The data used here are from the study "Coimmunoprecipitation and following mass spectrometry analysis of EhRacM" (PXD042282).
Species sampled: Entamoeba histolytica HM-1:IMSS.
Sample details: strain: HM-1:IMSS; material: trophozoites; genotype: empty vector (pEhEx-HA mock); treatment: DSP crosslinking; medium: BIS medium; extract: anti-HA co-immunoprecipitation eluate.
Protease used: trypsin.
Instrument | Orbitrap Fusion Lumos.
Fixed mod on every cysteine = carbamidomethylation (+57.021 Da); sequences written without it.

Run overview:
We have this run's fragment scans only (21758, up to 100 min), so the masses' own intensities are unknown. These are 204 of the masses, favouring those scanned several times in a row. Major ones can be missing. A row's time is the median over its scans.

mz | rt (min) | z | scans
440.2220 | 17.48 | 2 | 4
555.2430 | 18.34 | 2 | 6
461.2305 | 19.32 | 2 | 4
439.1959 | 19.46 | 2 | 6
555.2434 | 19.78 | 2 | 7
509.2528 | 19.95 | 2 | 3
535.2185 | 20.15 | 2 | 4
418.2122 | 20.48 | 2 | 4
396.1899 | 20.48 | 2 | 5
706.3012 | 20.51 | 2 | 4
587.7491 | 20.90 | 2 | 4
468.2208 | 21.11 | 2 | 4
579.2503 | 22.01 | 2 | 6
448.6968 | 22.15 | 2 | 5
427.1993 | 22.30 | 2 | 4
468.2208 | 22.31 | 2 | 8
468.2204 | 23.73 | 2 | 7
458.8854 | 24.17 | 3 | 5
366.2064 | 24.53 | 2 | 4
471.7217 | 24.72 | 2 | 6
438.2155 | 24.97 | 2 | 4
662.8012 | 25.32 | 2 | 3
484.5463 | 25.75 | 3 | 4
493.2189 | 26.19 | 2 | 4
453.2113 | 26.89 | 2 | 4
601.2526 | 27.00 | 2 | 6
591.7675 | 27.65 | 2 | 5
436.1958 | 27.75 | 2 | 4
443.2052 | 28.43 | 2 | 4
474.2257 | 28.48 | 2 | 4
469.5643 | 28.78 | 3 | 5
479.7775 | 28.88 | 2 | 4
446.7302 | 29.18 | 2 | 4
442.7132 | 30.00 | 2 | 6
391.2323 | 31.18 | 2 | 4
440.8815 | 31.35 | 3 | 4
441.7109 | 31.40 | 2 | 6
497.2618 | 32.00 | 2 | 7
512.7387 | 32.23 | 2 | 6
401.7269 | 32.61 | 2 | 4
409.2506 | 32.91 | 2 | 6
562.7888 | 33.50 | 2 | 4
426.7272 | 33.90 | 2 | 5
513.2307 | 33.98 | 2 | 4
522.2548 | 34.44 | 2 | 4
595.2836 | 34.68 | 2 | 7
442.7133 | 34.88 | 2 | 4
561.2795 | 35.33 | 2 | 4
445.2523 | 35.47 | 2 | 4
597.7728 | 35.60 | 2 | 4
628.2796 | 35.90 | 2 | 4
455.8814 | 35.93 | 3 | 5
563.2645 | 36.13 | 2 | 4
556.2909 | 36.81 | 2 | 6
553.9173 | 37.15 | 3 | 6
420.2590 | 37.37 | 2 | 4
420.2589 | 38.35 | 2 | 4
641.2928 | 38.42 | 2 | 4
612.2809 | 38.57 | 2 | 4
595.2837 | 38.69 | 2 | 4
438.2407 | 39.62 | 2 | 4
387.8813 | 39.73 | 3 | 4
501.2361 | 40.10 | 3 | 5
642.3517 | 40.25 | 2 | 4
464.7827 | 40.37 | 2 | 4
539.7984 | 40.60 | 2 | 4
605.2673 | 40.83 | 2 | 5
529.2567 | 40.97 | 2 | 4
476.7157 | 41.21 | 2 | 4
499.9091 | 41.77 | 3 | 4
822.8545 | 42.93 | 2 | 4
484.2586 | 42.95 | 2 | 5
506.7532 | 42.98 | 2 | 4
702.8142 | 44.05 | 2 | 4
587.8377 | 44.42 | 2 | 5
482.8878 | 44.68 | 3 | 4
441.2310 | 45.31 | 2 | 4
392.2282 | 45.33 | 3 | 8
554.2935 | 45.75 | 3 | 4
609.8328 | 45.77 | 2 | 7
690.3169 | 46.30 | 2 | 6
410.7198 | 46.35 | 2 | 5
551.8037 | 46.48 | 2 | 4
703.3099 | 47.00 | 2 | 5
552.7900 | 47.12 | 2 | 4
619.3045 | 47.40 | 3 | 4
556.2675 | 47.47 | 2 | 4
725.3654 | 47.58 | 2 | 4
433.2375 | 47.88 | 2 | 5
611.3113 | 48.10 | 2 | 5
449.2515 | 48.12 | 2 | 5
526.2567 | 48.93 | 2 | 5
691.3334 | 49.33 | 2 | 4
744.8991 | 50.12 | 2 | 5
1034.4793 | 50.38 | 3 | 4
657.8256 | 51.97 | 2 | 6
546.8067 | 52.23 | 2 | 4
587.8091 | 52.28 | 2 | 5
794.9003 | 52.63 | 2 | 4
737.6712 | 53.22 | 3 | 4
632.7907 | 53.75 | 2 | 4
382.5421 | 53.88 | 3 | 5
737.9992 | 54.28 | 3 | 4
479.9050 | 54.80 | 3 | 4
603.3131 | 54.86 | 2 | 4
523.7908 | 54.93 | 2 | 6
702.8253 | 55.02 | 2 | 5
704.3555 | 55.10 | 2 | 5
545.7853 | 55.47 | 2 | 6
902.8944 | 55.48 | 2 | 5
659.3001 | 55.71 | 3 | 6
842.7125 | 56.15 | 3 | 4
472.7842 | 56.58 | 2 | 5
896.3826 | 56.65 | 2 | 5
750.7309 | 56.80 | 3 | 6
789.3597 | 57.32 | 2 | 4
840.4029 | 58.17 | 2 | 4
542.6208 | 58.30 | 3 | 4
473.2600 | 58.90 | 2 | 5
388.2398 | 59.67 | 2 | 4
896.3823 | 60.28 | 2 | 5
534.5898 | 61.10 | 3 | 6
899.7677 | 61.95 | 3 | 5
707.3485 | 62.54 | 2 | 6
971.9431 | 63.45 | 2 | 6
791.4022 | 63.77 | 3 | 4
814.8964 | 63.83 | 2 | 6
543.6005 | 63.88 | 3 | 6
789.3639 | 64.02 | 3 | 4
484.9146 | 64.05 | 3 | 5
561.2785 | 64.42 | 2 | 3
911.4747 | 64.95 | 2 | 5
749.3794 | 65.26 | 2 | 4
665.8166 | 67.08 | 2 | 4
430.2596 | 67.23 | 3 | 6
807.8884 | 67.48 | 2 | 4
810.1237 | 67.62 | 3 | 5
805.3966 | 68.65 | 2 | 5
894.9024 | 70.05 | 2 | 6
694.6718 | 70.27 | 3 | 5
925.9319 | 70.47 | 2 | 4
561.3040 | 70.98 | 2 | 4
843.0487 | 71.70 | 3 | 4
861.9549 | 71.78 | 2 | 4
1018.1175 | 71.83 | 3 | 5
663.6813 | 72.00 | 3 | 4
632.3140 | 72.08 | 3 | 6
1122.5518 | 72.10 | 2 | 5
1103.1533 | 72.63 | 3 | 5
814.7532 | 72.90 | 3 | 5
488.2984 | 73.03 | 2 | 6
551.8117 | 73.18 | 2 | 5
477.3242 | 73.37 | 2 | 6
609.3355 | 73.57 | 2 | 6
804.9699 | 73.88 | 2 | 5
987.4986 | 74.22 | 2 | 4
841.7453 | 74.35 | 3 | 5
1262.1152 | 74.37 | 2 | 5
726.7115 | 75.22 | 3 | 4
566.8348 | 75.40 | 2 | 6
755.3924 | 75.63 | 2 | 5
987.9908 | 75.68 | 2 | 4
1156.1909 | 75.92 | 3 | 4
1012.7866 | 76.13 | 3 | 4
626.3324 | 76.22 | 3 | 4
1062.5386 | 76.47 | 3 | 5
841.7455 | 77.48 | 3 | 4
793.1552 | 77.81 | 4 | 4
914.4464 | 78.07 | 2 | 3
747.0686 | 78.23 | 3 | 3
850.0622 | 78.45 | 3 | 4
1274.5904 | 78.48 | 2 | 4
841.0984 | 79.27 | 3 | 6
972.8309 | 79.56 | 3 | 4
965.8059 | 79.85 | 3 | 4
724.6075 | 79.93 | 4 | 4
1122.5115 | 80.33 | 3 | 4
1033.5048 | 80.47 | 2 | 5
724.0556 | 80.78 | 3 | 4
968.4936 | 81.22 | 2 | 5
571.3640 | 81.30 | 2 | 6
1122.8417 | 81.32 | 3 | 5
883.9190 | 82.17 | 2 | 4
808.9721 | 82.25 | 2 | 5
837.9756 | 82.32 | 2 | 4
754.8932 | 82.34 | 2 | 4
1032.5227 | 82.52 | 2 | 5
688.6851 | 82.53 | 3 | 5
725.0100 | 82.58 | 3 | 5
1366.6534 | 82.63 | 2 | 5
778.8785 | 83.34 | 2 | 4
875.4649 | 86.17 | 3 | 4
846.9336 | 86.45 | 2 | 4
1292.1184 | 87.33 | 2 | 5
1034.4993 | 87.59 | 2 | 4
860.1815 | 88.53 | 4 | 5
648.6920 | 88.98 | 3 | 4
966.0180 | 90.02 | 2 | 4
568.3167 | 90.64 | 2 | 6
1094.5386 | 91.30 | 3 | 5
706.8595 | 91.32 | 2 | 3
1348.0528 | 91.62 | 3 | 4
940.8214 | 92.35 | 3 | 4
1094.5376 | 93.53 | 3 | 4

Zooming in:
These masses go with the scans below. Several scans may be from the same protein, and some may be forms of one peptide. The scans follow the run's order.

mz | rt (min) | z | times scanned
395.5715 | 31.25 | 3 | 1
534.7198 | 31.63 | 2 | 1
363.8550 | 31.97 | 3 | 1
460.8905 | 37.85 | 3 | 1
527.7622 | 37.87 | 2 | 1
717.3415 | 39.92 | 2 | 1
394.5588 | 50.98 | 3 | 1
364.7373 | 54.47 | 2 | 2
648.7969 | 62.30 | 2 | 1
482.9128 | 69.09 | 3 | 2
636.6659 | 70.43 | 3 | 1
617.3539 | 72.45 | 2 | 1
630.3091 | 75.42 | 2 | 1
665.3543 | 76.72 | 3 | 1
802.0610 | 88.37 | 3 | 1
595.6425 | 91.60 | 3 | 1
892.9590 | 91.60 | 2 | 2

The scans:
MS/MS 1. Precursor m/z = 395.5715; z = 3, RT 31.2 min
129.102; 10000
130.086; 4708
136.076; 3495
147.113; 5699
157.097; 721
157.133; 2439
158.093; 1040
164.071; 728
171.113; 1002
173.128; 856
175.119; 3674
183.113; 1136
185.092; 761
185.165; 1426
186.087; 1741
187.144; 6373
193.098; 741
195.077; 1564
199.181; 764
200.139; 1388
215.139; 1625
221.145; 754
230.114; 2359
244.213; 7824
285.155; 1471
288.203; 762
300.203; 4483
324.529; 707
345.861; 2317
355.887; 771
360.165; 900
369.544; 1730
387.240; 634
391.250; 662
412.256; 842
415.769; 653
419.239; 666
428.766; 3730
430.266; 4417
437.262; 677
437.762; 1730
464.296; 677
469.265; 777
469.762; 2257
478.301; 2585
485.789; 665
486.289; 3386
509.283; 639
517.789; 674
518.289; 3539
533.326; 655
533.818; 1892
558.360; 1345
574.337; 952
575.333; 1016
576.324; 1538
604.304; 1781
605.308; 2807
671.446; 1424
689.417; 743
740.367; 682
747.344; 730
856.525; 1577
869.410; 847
Ion assignments:
| m/z | ion |
|---|---|
| 129.102 | y1-H2O |
| 130.086 | y1-NH3 |
| 147.113 | y1 |
| 230.114 | b2 |
| 285.155 | internal QVG |
| 391.250 | y7-H2O 2+ |
| 412.256 | y4-H2O |
| 428.766 | y8 2+ |
| 430.266 | y4 |
| 478.301 | y9 2+ |
| 533.326 | y10-H2O 2+ |
| 533.818 | y10-NH3 2+ |
| 558.360 | y5 |
| 671.446 | y6 |
| 856.525 | y8 |
Proposed sequence: TQVGQLKPSVK (99%)

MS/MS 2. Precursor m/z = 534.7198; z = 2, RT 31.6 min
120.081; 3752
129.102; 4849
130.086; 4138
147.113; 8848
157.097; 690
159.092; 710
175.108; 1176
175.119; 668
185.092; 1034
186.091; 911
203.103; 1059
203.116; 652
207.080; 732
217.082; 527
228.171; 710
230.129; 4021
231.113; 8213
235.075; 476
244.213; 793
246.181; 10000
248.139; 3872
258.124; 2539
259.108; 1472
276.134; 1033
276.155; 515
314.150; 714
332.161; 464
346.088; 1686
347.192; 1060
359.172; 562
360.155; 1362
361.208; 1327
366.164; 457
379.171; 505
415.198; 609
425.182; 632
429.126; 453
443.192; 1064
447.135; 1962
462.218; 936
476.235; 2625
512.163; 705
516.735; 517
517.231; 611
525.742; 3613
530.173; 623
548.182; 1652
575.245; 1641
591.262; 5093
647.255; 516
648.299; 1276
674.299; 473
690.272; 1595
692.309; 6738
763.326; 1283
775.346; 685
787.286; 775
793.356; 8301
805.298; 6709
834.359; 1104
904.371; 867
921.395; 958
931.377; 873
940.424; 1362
Ion assignments:
| m/z | ion |
|---|---|
| 129.102 | y1-H2O |
| 130.086 | y1-NH3 |
| 147.113 | y1 |
| 159.092 | imm. W |
| 207.080 | a2 |
| 235.075 | b2 |
| 276.155 | y2 |
| 347.192 | y3 |
| 462.218 | y4 |
| 648.299 | y5 |
| 763.326 | y6 |
| 834.359 | y7 |
| 904.371 | y8-NH3 |
| 921.395 | y8 |
Proposed sequence: M[Oxidation]SADWDAEK (99%)
Probably mixed in: QFTTDDDVK, 2+, precursor 534.75. Ions: y2 246.181, b2 276.134, y3 361.208, y4 476.235, y5 591.262, y6 692.309, y7 793.356, y8 940.424

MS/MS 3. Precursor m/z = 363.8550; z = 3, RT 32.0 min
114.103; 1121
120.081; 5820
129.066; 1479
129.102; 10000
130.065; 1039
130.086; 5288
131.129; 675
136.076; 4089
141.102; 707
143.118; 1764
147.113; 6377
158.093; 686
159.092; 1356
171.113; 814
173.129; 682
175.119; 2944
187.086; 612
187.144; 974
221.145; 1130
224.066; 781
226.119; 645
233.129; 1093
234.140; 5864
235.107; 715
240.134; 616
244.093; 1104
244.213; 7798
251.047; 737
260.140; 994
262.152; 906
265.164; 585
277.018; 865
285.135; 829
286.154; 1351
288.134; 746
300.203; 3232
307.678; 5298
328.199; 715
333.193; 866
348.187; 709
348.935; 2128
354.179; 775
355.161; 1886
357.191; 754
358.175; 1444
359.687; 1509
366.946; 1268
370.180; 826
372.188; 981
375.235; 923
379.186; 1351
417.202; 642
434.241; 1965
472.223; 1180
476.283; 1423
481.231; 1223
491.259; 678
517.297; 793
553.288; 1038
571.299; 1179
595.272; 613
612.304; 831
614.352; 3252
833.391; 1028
Ion assignments:
| m/z | ion |
|---|---|
| 120.081 | b3-H2O 2+ |
| 129.102 | y1-H2O |
| 130.086 | y1-NH3 |
| 147.113 | y1 |
| 159.092 | imm. W |
| 240.134 | b3-NH3 |
| 244.093 | internal GAD |
| 286.154 | y4 2+ |
| 333.193 | y2 |
| 354.179 | b4-H2O |
| 355.161 | b4-NH3 |
| 358.175 | prec-NH3 3+ |
| 359.687 | y5 2+ |
| 370.180 | b7-H2O 2+ |
| 372.188 | b4 |
| 379.186 | b7 2+ |
| 417.202 | y6 2+ |
| 434.241 | y3 |
| 472.223 | b8 2+ |
| 481.231 | y8 2+ |
| 553.288 | y4-H2O |
| 571.299 | y4 |
| 833.391 | y6 |
Proposed sequence: KGADFHTWK (99%)

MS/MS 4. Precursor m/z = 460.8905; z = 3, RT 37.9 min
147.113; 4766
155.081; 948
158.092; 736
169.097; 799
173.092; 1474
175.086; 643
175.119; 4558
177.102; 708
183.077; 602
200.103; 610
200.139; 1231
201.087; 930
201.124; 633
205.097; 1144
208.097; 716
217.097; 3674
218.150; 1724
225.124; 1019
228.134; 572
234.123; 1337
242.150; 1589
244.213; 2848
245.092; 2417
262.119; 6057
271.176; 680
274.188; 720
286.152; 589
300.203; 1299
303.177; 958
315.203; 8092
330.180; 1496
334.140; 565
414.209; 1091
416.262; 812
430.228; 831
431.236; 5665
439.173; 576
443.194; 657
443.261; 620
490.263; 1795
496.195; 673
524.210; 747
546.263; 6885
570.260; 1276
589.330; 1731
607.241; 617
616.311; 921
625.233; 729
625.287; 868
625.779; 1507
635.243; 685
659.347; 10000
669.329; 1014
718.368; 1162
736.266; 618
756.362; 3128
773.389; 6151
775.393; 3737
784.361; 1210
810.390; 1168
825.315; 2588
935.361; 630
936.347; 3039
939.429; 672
Ion assignments:
| m/z | ion |
|---|---|
| 147.113 | y1 |
| 200.139 | y2-H2O |
| 201.124 | y2-NH3 |
| 218.150 | y2 |
| 225.124 | b2-NH3 |
| 242.150 | b2 |
| 315.203 | y3 |
| 430.228 | y4 |
| 439.173 | internal HWD |
| 496.195 | internal GHWD |
| 570.260 | y10 2+ |
| 616.311 | y5 |
| 625.287 | y11-H2O 2+ |
| 625.779 | y11-NH3 2+ |
| 810.390 | y7 |
| 939.429 | y8 |
Proposed sequence: IQAEEGHWDPAK (99%)
Probably mixed in: FNLDQQR, 2+, precursor 460.73. Ions: y1 175.119, b2 262.119, y2 303.177, y3 431.236, y4 546.263, y5 659.347, y6 773.389

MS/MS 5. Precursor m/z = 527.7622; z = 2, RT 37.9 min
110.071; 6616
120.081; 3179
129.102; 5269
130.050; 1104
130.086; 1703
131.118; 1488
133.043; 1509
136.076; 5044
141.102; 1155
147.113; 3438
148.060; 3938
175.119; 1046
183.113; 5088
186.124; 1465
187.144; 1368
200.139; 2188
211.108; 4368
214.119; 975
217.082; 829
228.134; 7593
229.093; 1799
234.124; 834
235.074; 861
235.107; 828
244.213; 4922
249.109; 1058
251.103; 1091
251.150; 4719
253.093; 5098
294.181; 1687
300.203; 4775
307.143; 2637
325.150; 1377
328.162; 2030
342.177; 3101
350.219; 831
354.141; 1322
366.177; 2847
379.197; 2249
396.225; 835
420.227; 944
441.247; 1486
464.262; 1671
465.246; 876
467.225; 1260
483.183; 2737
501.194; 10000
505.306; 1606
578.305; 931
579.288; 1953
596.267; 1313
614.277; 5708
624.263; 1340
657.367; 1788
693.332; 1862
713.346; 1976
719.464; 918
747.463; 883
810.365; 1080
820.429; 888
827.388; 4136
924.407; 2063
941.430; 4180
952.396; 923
Ion assignments:
| m/z | ion |
|---|---|
| 110.071 | imm. H |
| 130.050 | y1-H2O |
| 148.060 | y1 |
| 186.124 | internal NV-CO |
| 200.139 | a2 |
| 211.108 | b2-NH3 |
| 214.119 | internal NV |
| 217.082 | internal DT |
| 228.134 | b2 |
| 229.093 | internal NN |
| 249.109 | y2 |
| 251.103 | y4 2+ |
| 251.150 | internal LH |
| 253.093 | internal HD |
| 325.150 | b3-NH3 |
| 328.162 | internal NNV |
| 342.177 | b3 |
| 350.219 | internal VLH |
| 354.141 | internal HDT |
| 366.177 | internal LHD |
| 441.247 | b4 |
| 464.262 | internal NVLH |
| 465.246 | internal VLHD |
| 467.225 | internal LHDT |
| 483.183 | y4-H2O |
| 501.194 | y4 |
| 596.267 | y5-H2O |
| 614.277 | y5 |
| 713.346 | y6 |
| 810.365 | y7-NH3 |
| 827.388 | y7 |
| 924.407 | y8-NH3 |
| 941.430 | y8 |
Proposed sequence: LNNVLHDTE (99%)

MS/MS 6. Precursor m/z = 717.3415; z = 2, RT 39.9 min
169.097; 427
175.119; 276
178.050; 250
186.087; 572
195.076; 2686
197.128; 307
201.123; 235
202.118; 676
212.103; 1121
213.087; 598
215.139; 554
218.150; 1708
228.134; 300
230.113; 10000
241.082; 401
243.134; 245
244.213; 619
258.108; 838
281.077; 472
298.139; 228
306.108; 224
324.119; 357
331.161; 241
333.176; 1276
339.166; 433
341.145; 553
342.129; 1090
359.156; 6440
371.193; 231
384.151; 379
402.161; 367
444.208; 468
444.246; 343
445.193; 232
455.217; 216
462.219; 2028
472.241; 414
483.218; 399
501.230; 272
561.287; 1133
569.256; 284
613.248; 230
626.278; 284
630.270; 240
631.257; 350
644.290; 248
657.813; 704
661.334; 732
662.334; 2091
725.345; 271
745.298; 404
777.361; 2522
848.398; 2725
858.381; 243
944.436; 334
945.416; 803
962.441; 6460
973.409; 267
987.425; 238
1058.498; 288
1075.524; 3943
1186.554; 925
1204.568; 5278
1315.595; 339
Ion assignments:
| m/z | ion |
|---|---|
| 186.087 | internal NA |
| 201.123 | y2-NH3 |
| 202.118 | a2 |
| 212.103 | b2-H2O |
| 213.087 | b2-NH3 |
| 215.139 | internal EI-CO |
| 218.150 | y2 |
| 228.134 | internal IN |
| 230.113 | b2 |
| 243.134 | internal EI |
| 258.108 | internal QE |
| 331.161 | a3 |
| 333.176 | y3 |
| 341.145 | b3-H2O |
| 342.129 | b3-NH3 |
| 359.156 | b3 |
| 371.193 | internal QEI |
| 402.161 | internal NADT |
| 444.208 | y4-H2O |
| 444.246 | a4 |
| 445.193 | y4-NH3 |
| 455.217 | b4-NH3 |
| 462.219 | y4 |
| 472.241 | b4 |
| 561.287 | y5 |
| 569.256 | b5-NH3 |
| 657.813 | y12-H2O 2+ |
| 662.334 | y6 |
| 777.361 | y7 |
| 848.398 | y8 |
| 944.436 | y9-H2O |
| 945.416 | y9-NH3 |
| 962.441 | y9 |
| 1058.498 | y10-NH3 |
| 1075.524 | y10 |
| 1186.554 | y11-H2O |
| 1204.568 | y11 |
| 1315.595 | y12-NH3 |
Proposed sequence: TQEINADTVEDAK (99%)

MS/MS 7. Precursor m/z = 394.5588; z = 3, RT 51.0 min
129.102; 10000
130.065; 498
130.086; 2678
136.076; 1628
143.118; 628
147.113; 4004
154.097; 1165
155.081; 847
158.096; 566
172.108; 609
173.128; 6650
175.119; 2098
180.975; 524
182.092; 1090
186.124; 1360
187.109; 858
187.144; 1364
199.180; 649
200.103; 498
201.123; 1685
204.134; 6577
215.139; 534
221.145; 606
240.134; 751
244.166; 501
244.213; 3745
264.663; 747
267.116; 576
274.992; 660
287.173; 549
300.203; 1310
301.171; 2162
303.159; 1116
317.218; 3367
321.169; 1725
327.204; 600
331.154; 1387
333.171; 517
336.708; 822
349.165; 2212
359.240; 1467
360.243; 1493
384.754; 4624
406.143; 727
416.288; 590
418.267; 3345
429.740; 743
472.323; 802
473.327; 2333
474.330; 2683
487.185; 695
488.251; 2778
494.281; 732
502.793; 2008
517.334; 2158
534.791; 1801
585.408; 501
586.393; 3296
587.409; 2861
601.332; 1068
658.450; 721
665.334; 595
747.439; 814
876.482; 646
Ion assignments:
| m/z | ion |
|---|---|
| 129.102 | y1-H2O |
| 130.086 | y1-NH3 |
| 147.113 | y1 |
| 186.124 | y2-H2O |
| 187.109 | y2-NH3 |
| 201.123 | y4-NH3 2+ |
| 204.134 | y2 |
| 317.218 | y3 |
| 333.171 | b5 2+ |
| 418.267 | y4 |
| 502.793 | y9-CH4SO 2+ |
| 517.334 | y5 |
| 534.791 | y9 2+ |
| 601.332 | b5-CH4SO |
| 665.334 | b5 |
| 747.439 | y7-CH4SO |
| 876.482 | y8-CH4SO |
Proposed sequence: IKEFM[Oxidation]VTLGK (99%)

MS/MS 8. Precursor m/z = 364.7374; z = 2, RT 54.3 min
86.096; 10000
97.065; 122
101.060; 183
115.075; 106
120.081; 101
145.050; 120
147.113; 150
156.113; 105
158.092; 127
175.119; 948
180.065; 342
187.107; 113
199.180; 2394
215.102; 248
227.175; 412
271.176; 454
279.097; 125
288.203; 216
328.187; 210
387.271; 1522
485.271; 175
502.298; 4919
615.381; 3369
Ion assignments:
| m/z | ion |
|---|---|
| 86.096 | imm. L/I |
| 147.113 | y1 |
| 199.180 | a2 |
| 227.175 | b2 |
| 485.271 | y5-NH3 |
| 502.298 | y5 |
| 615.381 | y6 |
Proposed sequence: IIINGAK (25%) / LIQGGLK (15%)

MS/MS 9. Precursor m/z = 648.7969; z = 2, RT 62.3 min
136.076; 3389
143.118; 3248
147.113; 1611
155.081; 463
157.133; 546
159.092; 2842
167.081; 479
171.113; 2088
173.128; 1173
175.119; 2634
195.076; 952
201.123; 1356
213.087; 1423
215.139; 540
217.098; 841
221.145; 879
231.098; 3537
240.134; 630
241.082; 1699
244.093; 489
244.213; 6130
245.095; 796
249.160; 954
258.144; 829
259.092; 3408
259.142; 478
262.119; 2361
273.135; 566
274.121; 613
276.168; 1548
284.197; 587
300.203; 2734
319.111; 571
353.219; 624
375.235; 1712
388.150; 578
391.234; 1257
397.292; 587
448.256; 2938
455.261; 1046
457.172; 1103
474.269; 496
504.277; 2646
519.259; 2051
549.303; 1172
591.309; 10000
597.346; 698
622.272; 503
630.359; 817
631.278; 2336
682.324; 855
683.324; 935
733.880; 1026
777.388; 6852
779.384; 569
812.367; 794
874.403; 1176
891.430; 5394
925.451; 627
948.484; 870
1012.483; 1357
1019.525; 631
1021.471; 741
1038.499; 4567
Ion assignments:
| m/z | ion |
|---|---|
| 159.092 | imm. W |
| 173.128 | internal VT-CO |
| 175.119 | y1 |
| 201.123 | internal VT |
| 231.098 | a2 |
| 241.082 | b2-H2O |
| 259.092 | b2 |
| 259.142 | y2-NH3 |
| 262.119 | internal FN |
| 276.168 | y2 |
| 375.235 | y3 |
| 388.150 | b3-H2O |
| 504.277 | y4 |
| 591.309 | y5 |
| 777.388 | y6 |
| 874.403 | y7-NH3 |
| 891.430 | y7 |
| 1021.471 | y8-NH3 |
| 1038.499 | y8 |
Proposed sequence: EEFNWSEVTR (99%)

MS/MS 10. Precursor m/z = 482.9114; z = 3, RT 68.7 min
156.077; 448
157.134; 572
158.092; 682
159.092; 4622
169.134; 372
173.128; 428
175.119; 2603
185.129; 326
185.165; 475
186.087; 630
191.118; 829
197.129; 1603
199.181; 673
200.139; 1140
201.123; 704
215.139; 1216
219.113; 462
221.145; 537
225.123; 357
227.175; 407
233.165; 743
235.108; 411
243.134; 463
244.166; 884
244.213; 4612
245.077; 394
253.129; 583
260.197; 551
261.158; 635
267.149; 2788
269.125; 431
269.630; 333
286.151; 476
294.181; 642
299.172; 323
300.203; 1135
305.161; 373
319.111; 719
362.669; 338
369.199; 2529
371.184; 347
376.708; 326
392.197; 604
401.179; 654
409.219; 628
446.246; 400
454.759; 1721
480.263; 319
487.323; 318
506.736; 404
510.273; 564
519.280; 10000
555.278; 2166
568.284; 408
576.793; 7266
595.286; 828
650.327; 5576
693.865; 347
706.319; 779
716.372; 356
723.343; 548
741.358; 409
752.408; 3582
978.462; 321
Ion assignments:
| m/z | ion |
|---|---|
| 158.092 | y1-NH3 |
| 169.134 | internal PV-CO |
| 175.119 | y1 |
| 197.129 | internal PV |
| 235.108 | internal FS |
| 245.077 | internal DE |
| 267.149 | a2 |
| 286.151 | internal ER |
| 305.161 | y2-NH3 |
| 376.708 | y6 2+ |
| 392.197 | y3-NH3 |
| 401.179 | internal DER |
| 409.219 | y3 |
| 446.246 | y7-NH3 2+ |
| 454.759 | y7 2+ |
| 510.273 | y8-H2O 2+ |
| 519.280 | y8 2+ |
| 568.284 | y9-NH3 2+ |
| 576.793 | y9 2+ |
| 650.327 | y10 2+ |
| 752.408 | y6 |
Proposed sequence: FFDERPVFSFR (99%)

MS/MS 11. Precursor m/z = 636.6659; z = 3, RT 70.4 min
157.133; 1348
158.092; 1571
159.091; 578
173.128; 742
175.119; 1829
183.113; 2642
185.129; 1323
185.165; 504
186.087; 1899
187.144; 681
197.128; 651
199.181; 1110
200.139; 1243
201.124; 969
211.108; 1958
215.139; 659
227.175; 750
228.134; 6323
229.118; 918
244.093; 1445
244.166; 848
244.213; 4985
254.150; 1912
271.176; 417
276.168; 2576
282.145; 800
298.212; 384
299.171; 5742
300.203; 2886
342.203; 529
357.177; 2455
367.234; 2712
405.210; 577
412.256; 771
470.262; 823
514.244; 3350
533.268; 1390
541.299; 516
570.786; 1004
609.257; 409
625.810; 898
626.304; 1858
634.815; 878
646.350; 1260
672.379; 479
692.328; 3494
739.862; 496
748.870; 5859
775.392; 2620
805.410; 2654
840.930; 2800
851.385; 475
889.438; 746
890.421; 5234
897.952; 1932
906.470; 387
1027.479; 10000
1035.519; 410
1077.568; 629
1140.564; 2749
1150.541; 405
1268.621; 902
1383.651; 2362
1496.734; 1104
Ion assignments:
| m/z | ion |
|---|---|
| 157.133 | internal AL-CO |
| 158.092 | y1-NH3 |
| 175.119 | y1 |
| 185.129 | internal AL |
| 186.087 | internal NA |
| 199.181 | internal LL-CO |
| 200.139 | a2 |
| 201.124 | internal LD-CO |
| 211.108 | b2-NH3 |
| 227.175 | internal LL |
| 228.134 | b2 |
| 229.118 | internal LD |
| 244.093 | internal DQ |
| 271.176 | a3 |
| 276.168 | y2 |
| 282.145 | b3-NH3 |
| 298.212 | internal ALL |
| 299.171 | b3 |
| 342.203 | internal LLD |
| 357.177 | internal LDQ |
| 405.210 | y3 |
| 412.256 | b4 |
| 470.262 | internal LLDQ |
| 514.244 | y8 2+ |
| 533.268 | y4 |
| 570.786 | y9 2+ |
| 625.810 | y10-H2O 2+ |
| 626.304 | y10-NH3 2+ |
| 634.815 | y10 2+ |
| 646.350 | y5 |
| 692.328 | y11 2+ |
| 739.862 | y12-H2O 2+ |
| 748.870 | y12 2+ |
| 775.392 | y6 |
| 805.410 | y13 2+ |
| 840.930 | y14 2+ |
| 889.438 | y15-NH3 2+ |
| 890.421 | y7 |
| 897.952 | y15 2+ |
| 1027.479 | y8 |
| 1140.564 | y9 |
| 1268.621 | y10 |
| 1383.651 | y11 |
| 1496.734 | y12 |
Proposed sequence: INALLDQIHDEIQETR (99%)

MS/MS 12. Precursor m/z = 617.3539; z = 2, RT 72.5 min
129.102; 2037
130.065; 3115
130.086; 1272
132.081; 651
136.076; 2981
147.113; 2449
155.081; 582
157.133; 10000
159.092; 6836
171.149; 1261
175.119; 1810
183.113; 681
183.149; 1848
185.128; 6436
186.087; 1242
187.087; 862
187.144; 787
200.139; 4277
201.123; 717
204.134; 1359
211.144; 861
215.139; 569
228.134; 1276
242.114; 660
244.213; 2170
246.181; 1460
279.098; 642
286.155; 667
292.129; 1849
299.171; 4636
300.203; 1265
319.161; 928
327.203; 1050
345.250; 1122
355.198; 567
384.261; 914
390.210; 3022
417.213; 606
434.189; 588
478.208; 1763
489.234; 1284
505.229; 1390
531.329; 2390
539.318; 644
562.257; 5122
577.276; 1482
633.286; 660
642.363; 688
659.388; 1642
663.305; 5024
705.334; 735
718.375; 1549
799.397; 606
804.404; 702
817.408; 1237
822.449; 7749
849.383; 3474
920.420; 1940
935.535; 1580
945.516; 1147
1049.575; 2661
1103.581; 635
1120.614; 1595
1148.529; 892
Ion assignments:
| m/z | ion |
|---|---|
| 129.102 | y1-H2O |
| 130.086 | y1-NH3 |
| 136.076 | imm. Y |
| 147.113 | y1 |
| 157.133 | a2 |
| 159.092 | imm. W |
| 185.128 | b2 |
| 186.087 | internal AN |
| 200.139 | internal NI-CO |
| 228.134 | internal NI |
| 246.181 | y2 |
| 286.155 | internal WV |
| 292.129 | internal YQ |
| 299.171 | b3 |
| 345.250 | y3 |
| 478.208 | internal YQW |
| 531.329 | y4 |
| 577.276 | internal YQWV |
| 642.363 | y5-NH3 |
| 659.388 | y5 |
| 822.449 | y6 |
| 935.535 | y7 |
| 1049.575 | y8 |
| 1103.581 | y9-NH3 |
| 1120.614 | y9 |
Proposed sequence: LANIYQWVVK (99%)
Probably mixed in: ALSGPIYDIAWTGDSQR, 3+, precursor 617.31. Ions: y1 175.119, y3 390.210, b6 539.318, y5 562.257, y6 663.305, b8 817.408, y7 849.383, y8 920.420, y10 1148.529

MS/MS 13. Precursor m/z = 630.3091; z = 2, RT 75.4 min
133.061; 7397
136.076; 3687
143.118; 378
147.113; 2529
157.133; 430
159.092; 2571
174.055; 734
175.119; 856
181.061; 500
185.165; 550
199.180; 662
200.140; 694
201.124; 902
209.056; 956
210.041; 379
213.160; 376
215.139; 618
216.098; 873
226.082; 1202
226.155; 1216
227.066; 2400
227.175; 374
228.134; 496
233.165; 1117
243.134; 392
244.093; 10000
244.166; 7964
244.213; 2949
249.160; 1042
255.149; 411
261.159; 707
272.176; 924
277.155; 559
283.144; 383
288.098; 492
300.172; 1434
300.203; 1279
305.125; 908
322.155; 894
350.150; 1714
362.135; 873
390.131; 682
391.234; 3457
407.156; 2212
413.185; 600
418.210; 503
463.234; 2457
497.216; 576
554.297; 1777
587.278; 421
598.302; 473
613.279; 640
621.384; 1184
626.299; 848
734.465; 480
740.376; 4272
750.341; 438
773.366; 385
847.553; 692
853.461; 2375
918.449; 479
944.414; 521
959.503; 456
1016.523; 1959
Ion assignments:
| m/z | ion |
|---|---|
| 136.076 | imm. Y |
| 147.113 | y1 |
| 159.092 | imm. W |
| 216.098 | a2 |
| 226.082 | b2-H2O |
| 226.155 | y2-H2O |
| 227.066 | b2-NH3 |
| 244.093 | b2 |
| 244.166 | y2 |
| 249.160 | internal YI-CO |
| 272.176 | internal IW-CO |
| 277.155 | internal YI |
| 300.172 | internal IW |
| 322.155 | internal WY-CO |
| 350.150 | internal WY |
| 390.131 | b3-NH3 |
| 391.234 | y3 |
| 407.156 | b3 |
| 463.234 | internal YIW |
| 497.216 | internal WYF |
| 554.297 | y4 |
| 626.299 | internal YIWY |
| 740.376 | y5 |
| 853.461 | y6 |
| 1016.523 | y7 |
Proposed sequence: DQYIWYFPK (99%)

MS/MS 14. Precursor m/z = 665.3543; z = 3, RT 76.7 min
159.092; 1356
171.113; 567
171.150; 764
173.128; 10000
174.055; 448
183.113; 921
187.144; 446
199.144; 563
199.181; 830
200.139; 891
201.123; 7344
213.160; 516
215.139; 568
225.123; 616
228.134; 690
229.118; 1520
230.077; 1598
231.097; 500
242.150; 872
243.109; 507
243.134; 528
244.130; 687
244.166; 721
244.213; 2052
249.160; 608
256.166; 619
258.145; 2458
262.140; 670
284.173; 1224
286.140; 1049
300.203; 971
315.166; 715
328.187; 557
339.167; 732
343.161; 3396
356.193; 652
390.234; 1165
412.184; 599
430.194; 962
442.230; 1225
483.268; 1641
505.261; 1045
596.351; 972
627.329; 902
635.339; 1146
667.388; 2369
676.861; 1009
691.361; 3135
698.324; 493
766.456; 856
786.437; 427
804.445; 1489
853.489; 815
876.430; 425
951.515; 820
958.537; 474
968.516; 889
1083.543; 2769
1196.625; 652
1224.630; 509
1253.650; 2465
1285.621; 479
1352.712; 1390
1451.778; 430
Ion assignments:
| m/z | ion |
|---|---|
| 171.113 | internal GI |
| 171.150 | internal VV-CO |
| 173.128 | a2 |
| 183.113 | b2-H2O |
| 199.144 | internal VV |
| 200.139 | internal IN-CO |
| 201.123 | b2 |
| 213.160 | internal LV |
| 228.134 | internal IN |
| 229.118 | internal DL |
| 230.077 | internal ND |
| 256.166 | internal VVG |
| 258.145 | internal SVA |
| 284.173 | y2 |
| 286.140 | internal GID |
| 315.166 | b3 |
| 328.187 | internal DLV |
| 343.161 | internal IND |
| 412.184 | b4-H2O |
| 430.194 | b4 |
| 442.230 | internal NDLV |
| 483.268 | y4 |
| 596.351 | y5 |
| 627.329 | y12 2+ |
| 667.388 | y6 |
| 676.861 | y13 2+ |
| 766.456 | y7 |
| 853.489 | y8 |
| 968.516 | y9 |
| 1083.543 | y10 |
| 1196.625 | y11 |
| 1253.650 | y12 |
| 1352.712 | y13 |
| 1451.778 | y14 |
Proposed sequence: SINDLVVGIDDSVAIAQHK (99%)

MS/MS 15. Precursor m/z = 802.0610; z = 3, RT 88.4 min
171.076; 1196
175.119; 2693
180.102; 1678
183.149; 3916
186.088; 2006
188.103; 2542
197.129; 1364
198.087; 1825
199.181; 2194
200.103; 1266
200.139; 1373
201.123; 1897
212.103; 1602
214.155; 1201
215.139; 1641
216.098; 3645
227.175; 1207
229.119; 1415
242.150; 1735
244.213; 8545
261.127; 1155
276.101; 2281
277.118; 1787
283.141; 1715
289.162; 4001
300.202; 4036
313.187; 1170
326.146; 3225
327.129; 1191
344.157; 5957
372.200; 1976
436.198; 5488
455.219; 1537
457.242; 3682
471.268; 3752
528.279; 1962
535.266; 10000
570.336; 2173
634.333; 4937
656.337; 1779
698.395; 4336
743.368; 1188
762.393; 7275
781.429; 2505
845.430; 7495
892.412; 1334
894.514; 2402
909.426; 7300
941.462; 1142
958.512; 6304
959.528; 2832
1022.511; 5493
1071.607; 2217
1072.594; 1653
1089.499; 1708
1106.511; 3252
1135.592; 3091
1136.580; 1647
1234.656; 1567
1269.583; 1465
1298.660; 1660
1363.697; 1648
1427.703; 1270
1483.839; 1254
Ion assignments:
| m/z | ion |
|---|---|
| 175.119 | y1 |
| 188.103 | a2 |
| 198.087 | b2-H2O |
| 199.181 | internal LL-CO |
| 200.103 | internal AQ |
| 214.155 | internal QI-CO |
| 216.098 | b2 |
| 227.175 | internal LL |
| 242.150 | internal QI |
| 261.127 | internal LM[Oxidation] |
| 276.101 | internal M[Oxidation]Q |
| 277.118 | internal FE |
| 289.162 | y2 |
| 313.187 | internal QIA |
| 326.146 | b3-H2O |
| 327.129 | b3-NH3 |
| 344.157 | b3 |
| 372.200 | y3-CH4SO |
| 436.198 | y3 |
| 455.219 | y7 2+ |
| 457.242 | b4 |
| 471.268 | y4-CH4SO |
| 528.279 | b5 |
| 535.266 | y4 |
| 570.336 | y5-CH4SO |
| 634.333 | y5 |
| 656.337 | b6 |
| 698.395 | y6-CH4SO |
| 743.368 | b7 |
| 762.393 | y6 |
| 845.430 | y7-CH4SO |
| 909.426 | y7 |
| 958.512 | y8-CH4SO |
| 1022.511 | y8 |
| 1106.511 | b10 |
| 1135.592 | y9 |
| 1234.656 | y10-CH4SO |
| 1269.583 | b11 |
| 1298.660 | y10 |
| 1363.697 | y11-CH4SO |
| 1427.703 | y11 |
Proposed sequence: NTQIAQSSFEYLLM[Oxidation]QVVM[Oxidation]NR (99%)

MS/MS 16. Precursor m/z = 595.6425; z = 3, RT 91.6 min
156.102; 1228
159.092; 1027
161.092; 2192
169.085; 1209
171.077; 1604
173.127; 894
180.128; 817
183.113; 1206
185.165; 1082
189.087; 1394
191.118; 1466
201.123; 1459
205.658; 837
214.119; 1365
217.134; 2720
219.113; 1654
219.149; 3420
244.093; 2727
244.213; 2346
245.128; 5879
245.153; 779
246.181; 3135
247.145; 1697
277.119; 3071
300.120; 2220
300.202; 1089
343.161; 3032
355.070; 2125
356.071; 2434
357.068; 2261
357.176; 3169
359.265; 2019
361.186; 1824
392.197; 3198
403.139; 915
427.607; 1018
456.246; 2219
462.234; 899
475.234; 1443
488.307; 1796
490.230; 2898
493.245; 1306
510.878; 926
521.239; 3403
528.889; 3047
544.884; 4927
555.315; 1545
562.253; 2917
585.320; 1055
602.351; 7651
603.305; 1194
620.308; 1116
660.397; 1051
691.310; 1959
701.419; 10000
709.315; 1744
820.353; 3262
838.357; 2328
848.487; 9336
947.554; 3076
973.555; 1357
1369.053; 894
Ion assignments:
| m/z | ion |
|---|---|
| 161.092 | a2 |
| 171.077 | b2-H2O |
| 189.087 | b2 |
| 214.119 | internal VN |
| 217.134 | internal PF-CO |
| 219.149 | internal VF-CO |
| 244.093 | internal NE |
| 245.128 | internal PF |
| 246.181 | y2 |
| 247.145 | internal VF |
| 277.119 | internal FE |
| 300.120 | b3-H2O |
| 343.161 | internal VNE |
| 357.176 | internal NEI |
| 359.265 | y3 |
| 361.186 | internal FVN |
| 392.197 | internal PFF |
| 456.246 | internal VNEI |
| 488.307 | y4 |
| 490.230 | internal FVNE |
| 521.239 | internal EPFF |
| 562.253 | b5 |
| 585.320 | y5-NH3 |
| 602.351 | y5 |
| 620.308 | internal PFFEV |
| 691.310 | b6-H2O |
| 701.419 | y6 |
| 709.315 | b6 |
| 820.353 | b7-H2O |
| 838.357 | b7 |
| 848.487 | y7 |
| 947.554 | y8 |
Proposed sequence: TSEPFFEVFVNEIVK (99%)

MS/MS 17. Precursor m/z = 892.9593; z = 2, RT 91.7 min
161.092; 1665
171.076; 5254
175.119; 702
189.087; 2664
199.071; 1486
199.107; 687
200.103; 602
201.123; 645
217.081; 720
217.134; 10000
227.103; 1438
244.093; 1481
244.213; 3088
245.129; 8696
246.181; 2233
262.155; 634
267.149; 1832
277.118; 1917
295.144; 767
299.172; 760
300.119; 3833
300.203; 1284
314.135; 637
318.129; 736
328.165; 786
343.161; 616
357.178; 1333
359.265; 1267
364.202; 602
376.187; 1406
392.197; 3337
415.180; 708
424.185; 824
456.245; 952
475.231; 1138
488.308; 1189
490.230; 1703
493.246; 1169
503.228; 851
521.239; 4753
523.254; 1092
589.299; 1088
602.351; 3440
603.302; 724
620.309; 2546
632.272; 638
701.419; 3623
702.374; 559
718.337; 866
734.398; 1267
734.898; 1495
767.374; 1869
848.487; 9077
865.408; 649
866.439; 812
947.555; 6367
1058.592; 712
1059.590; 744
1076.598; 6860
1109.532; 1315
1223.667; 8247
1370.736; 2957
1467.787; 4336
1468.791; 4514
Same neutral mass as scan 16, at another charge and at about the same time. The peaks in common include that scan's b2, y2, y3, y4, y5, y6, y7 and y8.
Ion assignments:
| m/z | ion |
|---|---|
| 161.092 | a2 |
| 171.076 | b2-H2O |
| 189.087 | b2 |
| 199.071 | internal SE-H2O |
| 199.107 | internal EP-CO |
| 217.081 | internal SE |
| 217.134 | internal PF-CO |
| 227.103 | internal EP |
| 244.093 | internal NE |
| 245.129 | internal PF |
| 246.181 | y2 |
| 267.149 | internal FF-CO |
| 277.118 | internal FE |
| 295.144 | internal FF |
| 300.119 | b3-H2O |
| 314.135 | internal SEP |
| 318.129 | b3 |
| 343.161 | internal VNE |
| 357.178 | internal NEI |
| 359.265 | y3 |
| 376.187 | internal FEV |
| 392.197 | internal PFF |
| 415.180 | b4 |
| 424.185 | internal FFE |
| 456.245 | internal VNEI |
| 488.308 | y4 |
| 490.230 | internal FVNE |
| 521.239 | internal EPFF |
| 523.254 | internal FFEV |
| 602.351 | y5 |
| 620.309 | internal PFFEV |
| 701.419 | y6 |
| 734.398 | y12 2+ |
| 734.898 | y12 2+ isotope |
| 767.374 | internal PFFEVF |
| 848.487 | y7 |
| 947.555 | y8 |
| 1058.592 | y9-H2O |
| 1059.590 | y9-H2O isotope |
| 1076.598 | y9 |
| 1223.667 | y10 |
| 1370.736 | y11 |
| 1467.787 | y12 |
| 1468.791 | y12 isotope |
Proposed sequence: TSEPFFEVFVNEIVK (99%)

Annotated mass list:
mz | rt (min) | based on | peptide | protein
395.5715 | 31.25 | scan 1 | TQVGQLKPSVK | Pleckstrin homology (PH) domain containing protein (C4LYX6)
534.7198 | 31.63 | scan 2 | M[Oxidation]SADWDAEK | Pleckstrin homology (PH) domain containing protein (C4LYX6)
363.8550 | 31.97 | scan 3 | KGADFHTWK | Pleckstrin homology (PH) domain containing protein (C4LYX6)
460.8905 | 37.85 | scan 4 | IQAEEGHWDPAK | Pleckstrin homology (PH) domain containing protein (C4LYX6)
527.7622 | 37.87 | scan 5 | LNNVLHDTE | Pleckstrin homology (PH) domain containing protein (C4LYX6)
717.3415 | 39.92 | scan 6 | TQEINADTVEDAK | Pleckstrin homology (PH) domain containing protein (C4LYX6)
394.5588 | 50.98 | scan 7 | IKEFM[Oxidation]VTLGK | Pleckstrin homology (PH) domain containing protein (C4LYX6)
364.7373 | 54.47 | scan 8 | IIINGAK (only a guess) | -
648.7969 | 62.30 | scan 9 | EEFNWSEVTR | Pleckstrin homology (PH) domain containing protein (C4LYX6)
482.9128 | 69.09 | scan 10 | FFDERPVFSFR | Uncharacterized protein (C4M3P0)
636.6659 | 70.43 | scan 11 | INALLDQIHDEIQETR | Uncharacterized protein (C4M3P0)
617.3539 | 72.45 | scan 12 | LANIYQWVVK | Pleckstrin homology (PH) domain containing protein (C4LYX6)
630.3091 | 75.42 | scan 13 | DQYIWYFPK | Pleckstrin homology (PH) domain containing protein (C4LYX6)
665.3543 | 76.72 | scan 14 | SINDLVVGIDDSVAIAQHK | Uncharacterized protein (C4M3P0)
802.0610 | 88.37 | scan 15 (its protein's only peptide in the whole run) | NTQIAQSSFEYLLM[Oxidation]QVVM[Oxidation]NR | Uncharacterized protein (C4LW88) (rests on one peptide)
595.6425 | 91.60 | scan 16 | TSEPFFEVFVNEIVK | Pleckstrin homology (PH) domain containing protein (C4LYX6)
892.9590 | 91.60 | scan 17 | TSEPFFEVFVNEIVK | Pleckstrin homology (PH) domain containing protein (C4LYX6)

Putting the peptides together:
- Scans 1, 2, 3, 4, 5, 6, 7, 9, 12, 13, 16 and 17: 11 peptides of Pleckstrin homology (PH) domain containing protein (EHI_117920, C4LYX6). These scans cover residues 40-50, 57-65, 73-81, 119-131, 191-212, 292-301, 303-312, 325-339, 379-387 and 409-417 of its 417 residues.
- Scans 10, 11 and 14: 3 peptides of Uncharacterized protein (EHI_140680, C4M3P0). These scans cover residues 294-304, 490-508 and 605-620 of its 650 residues.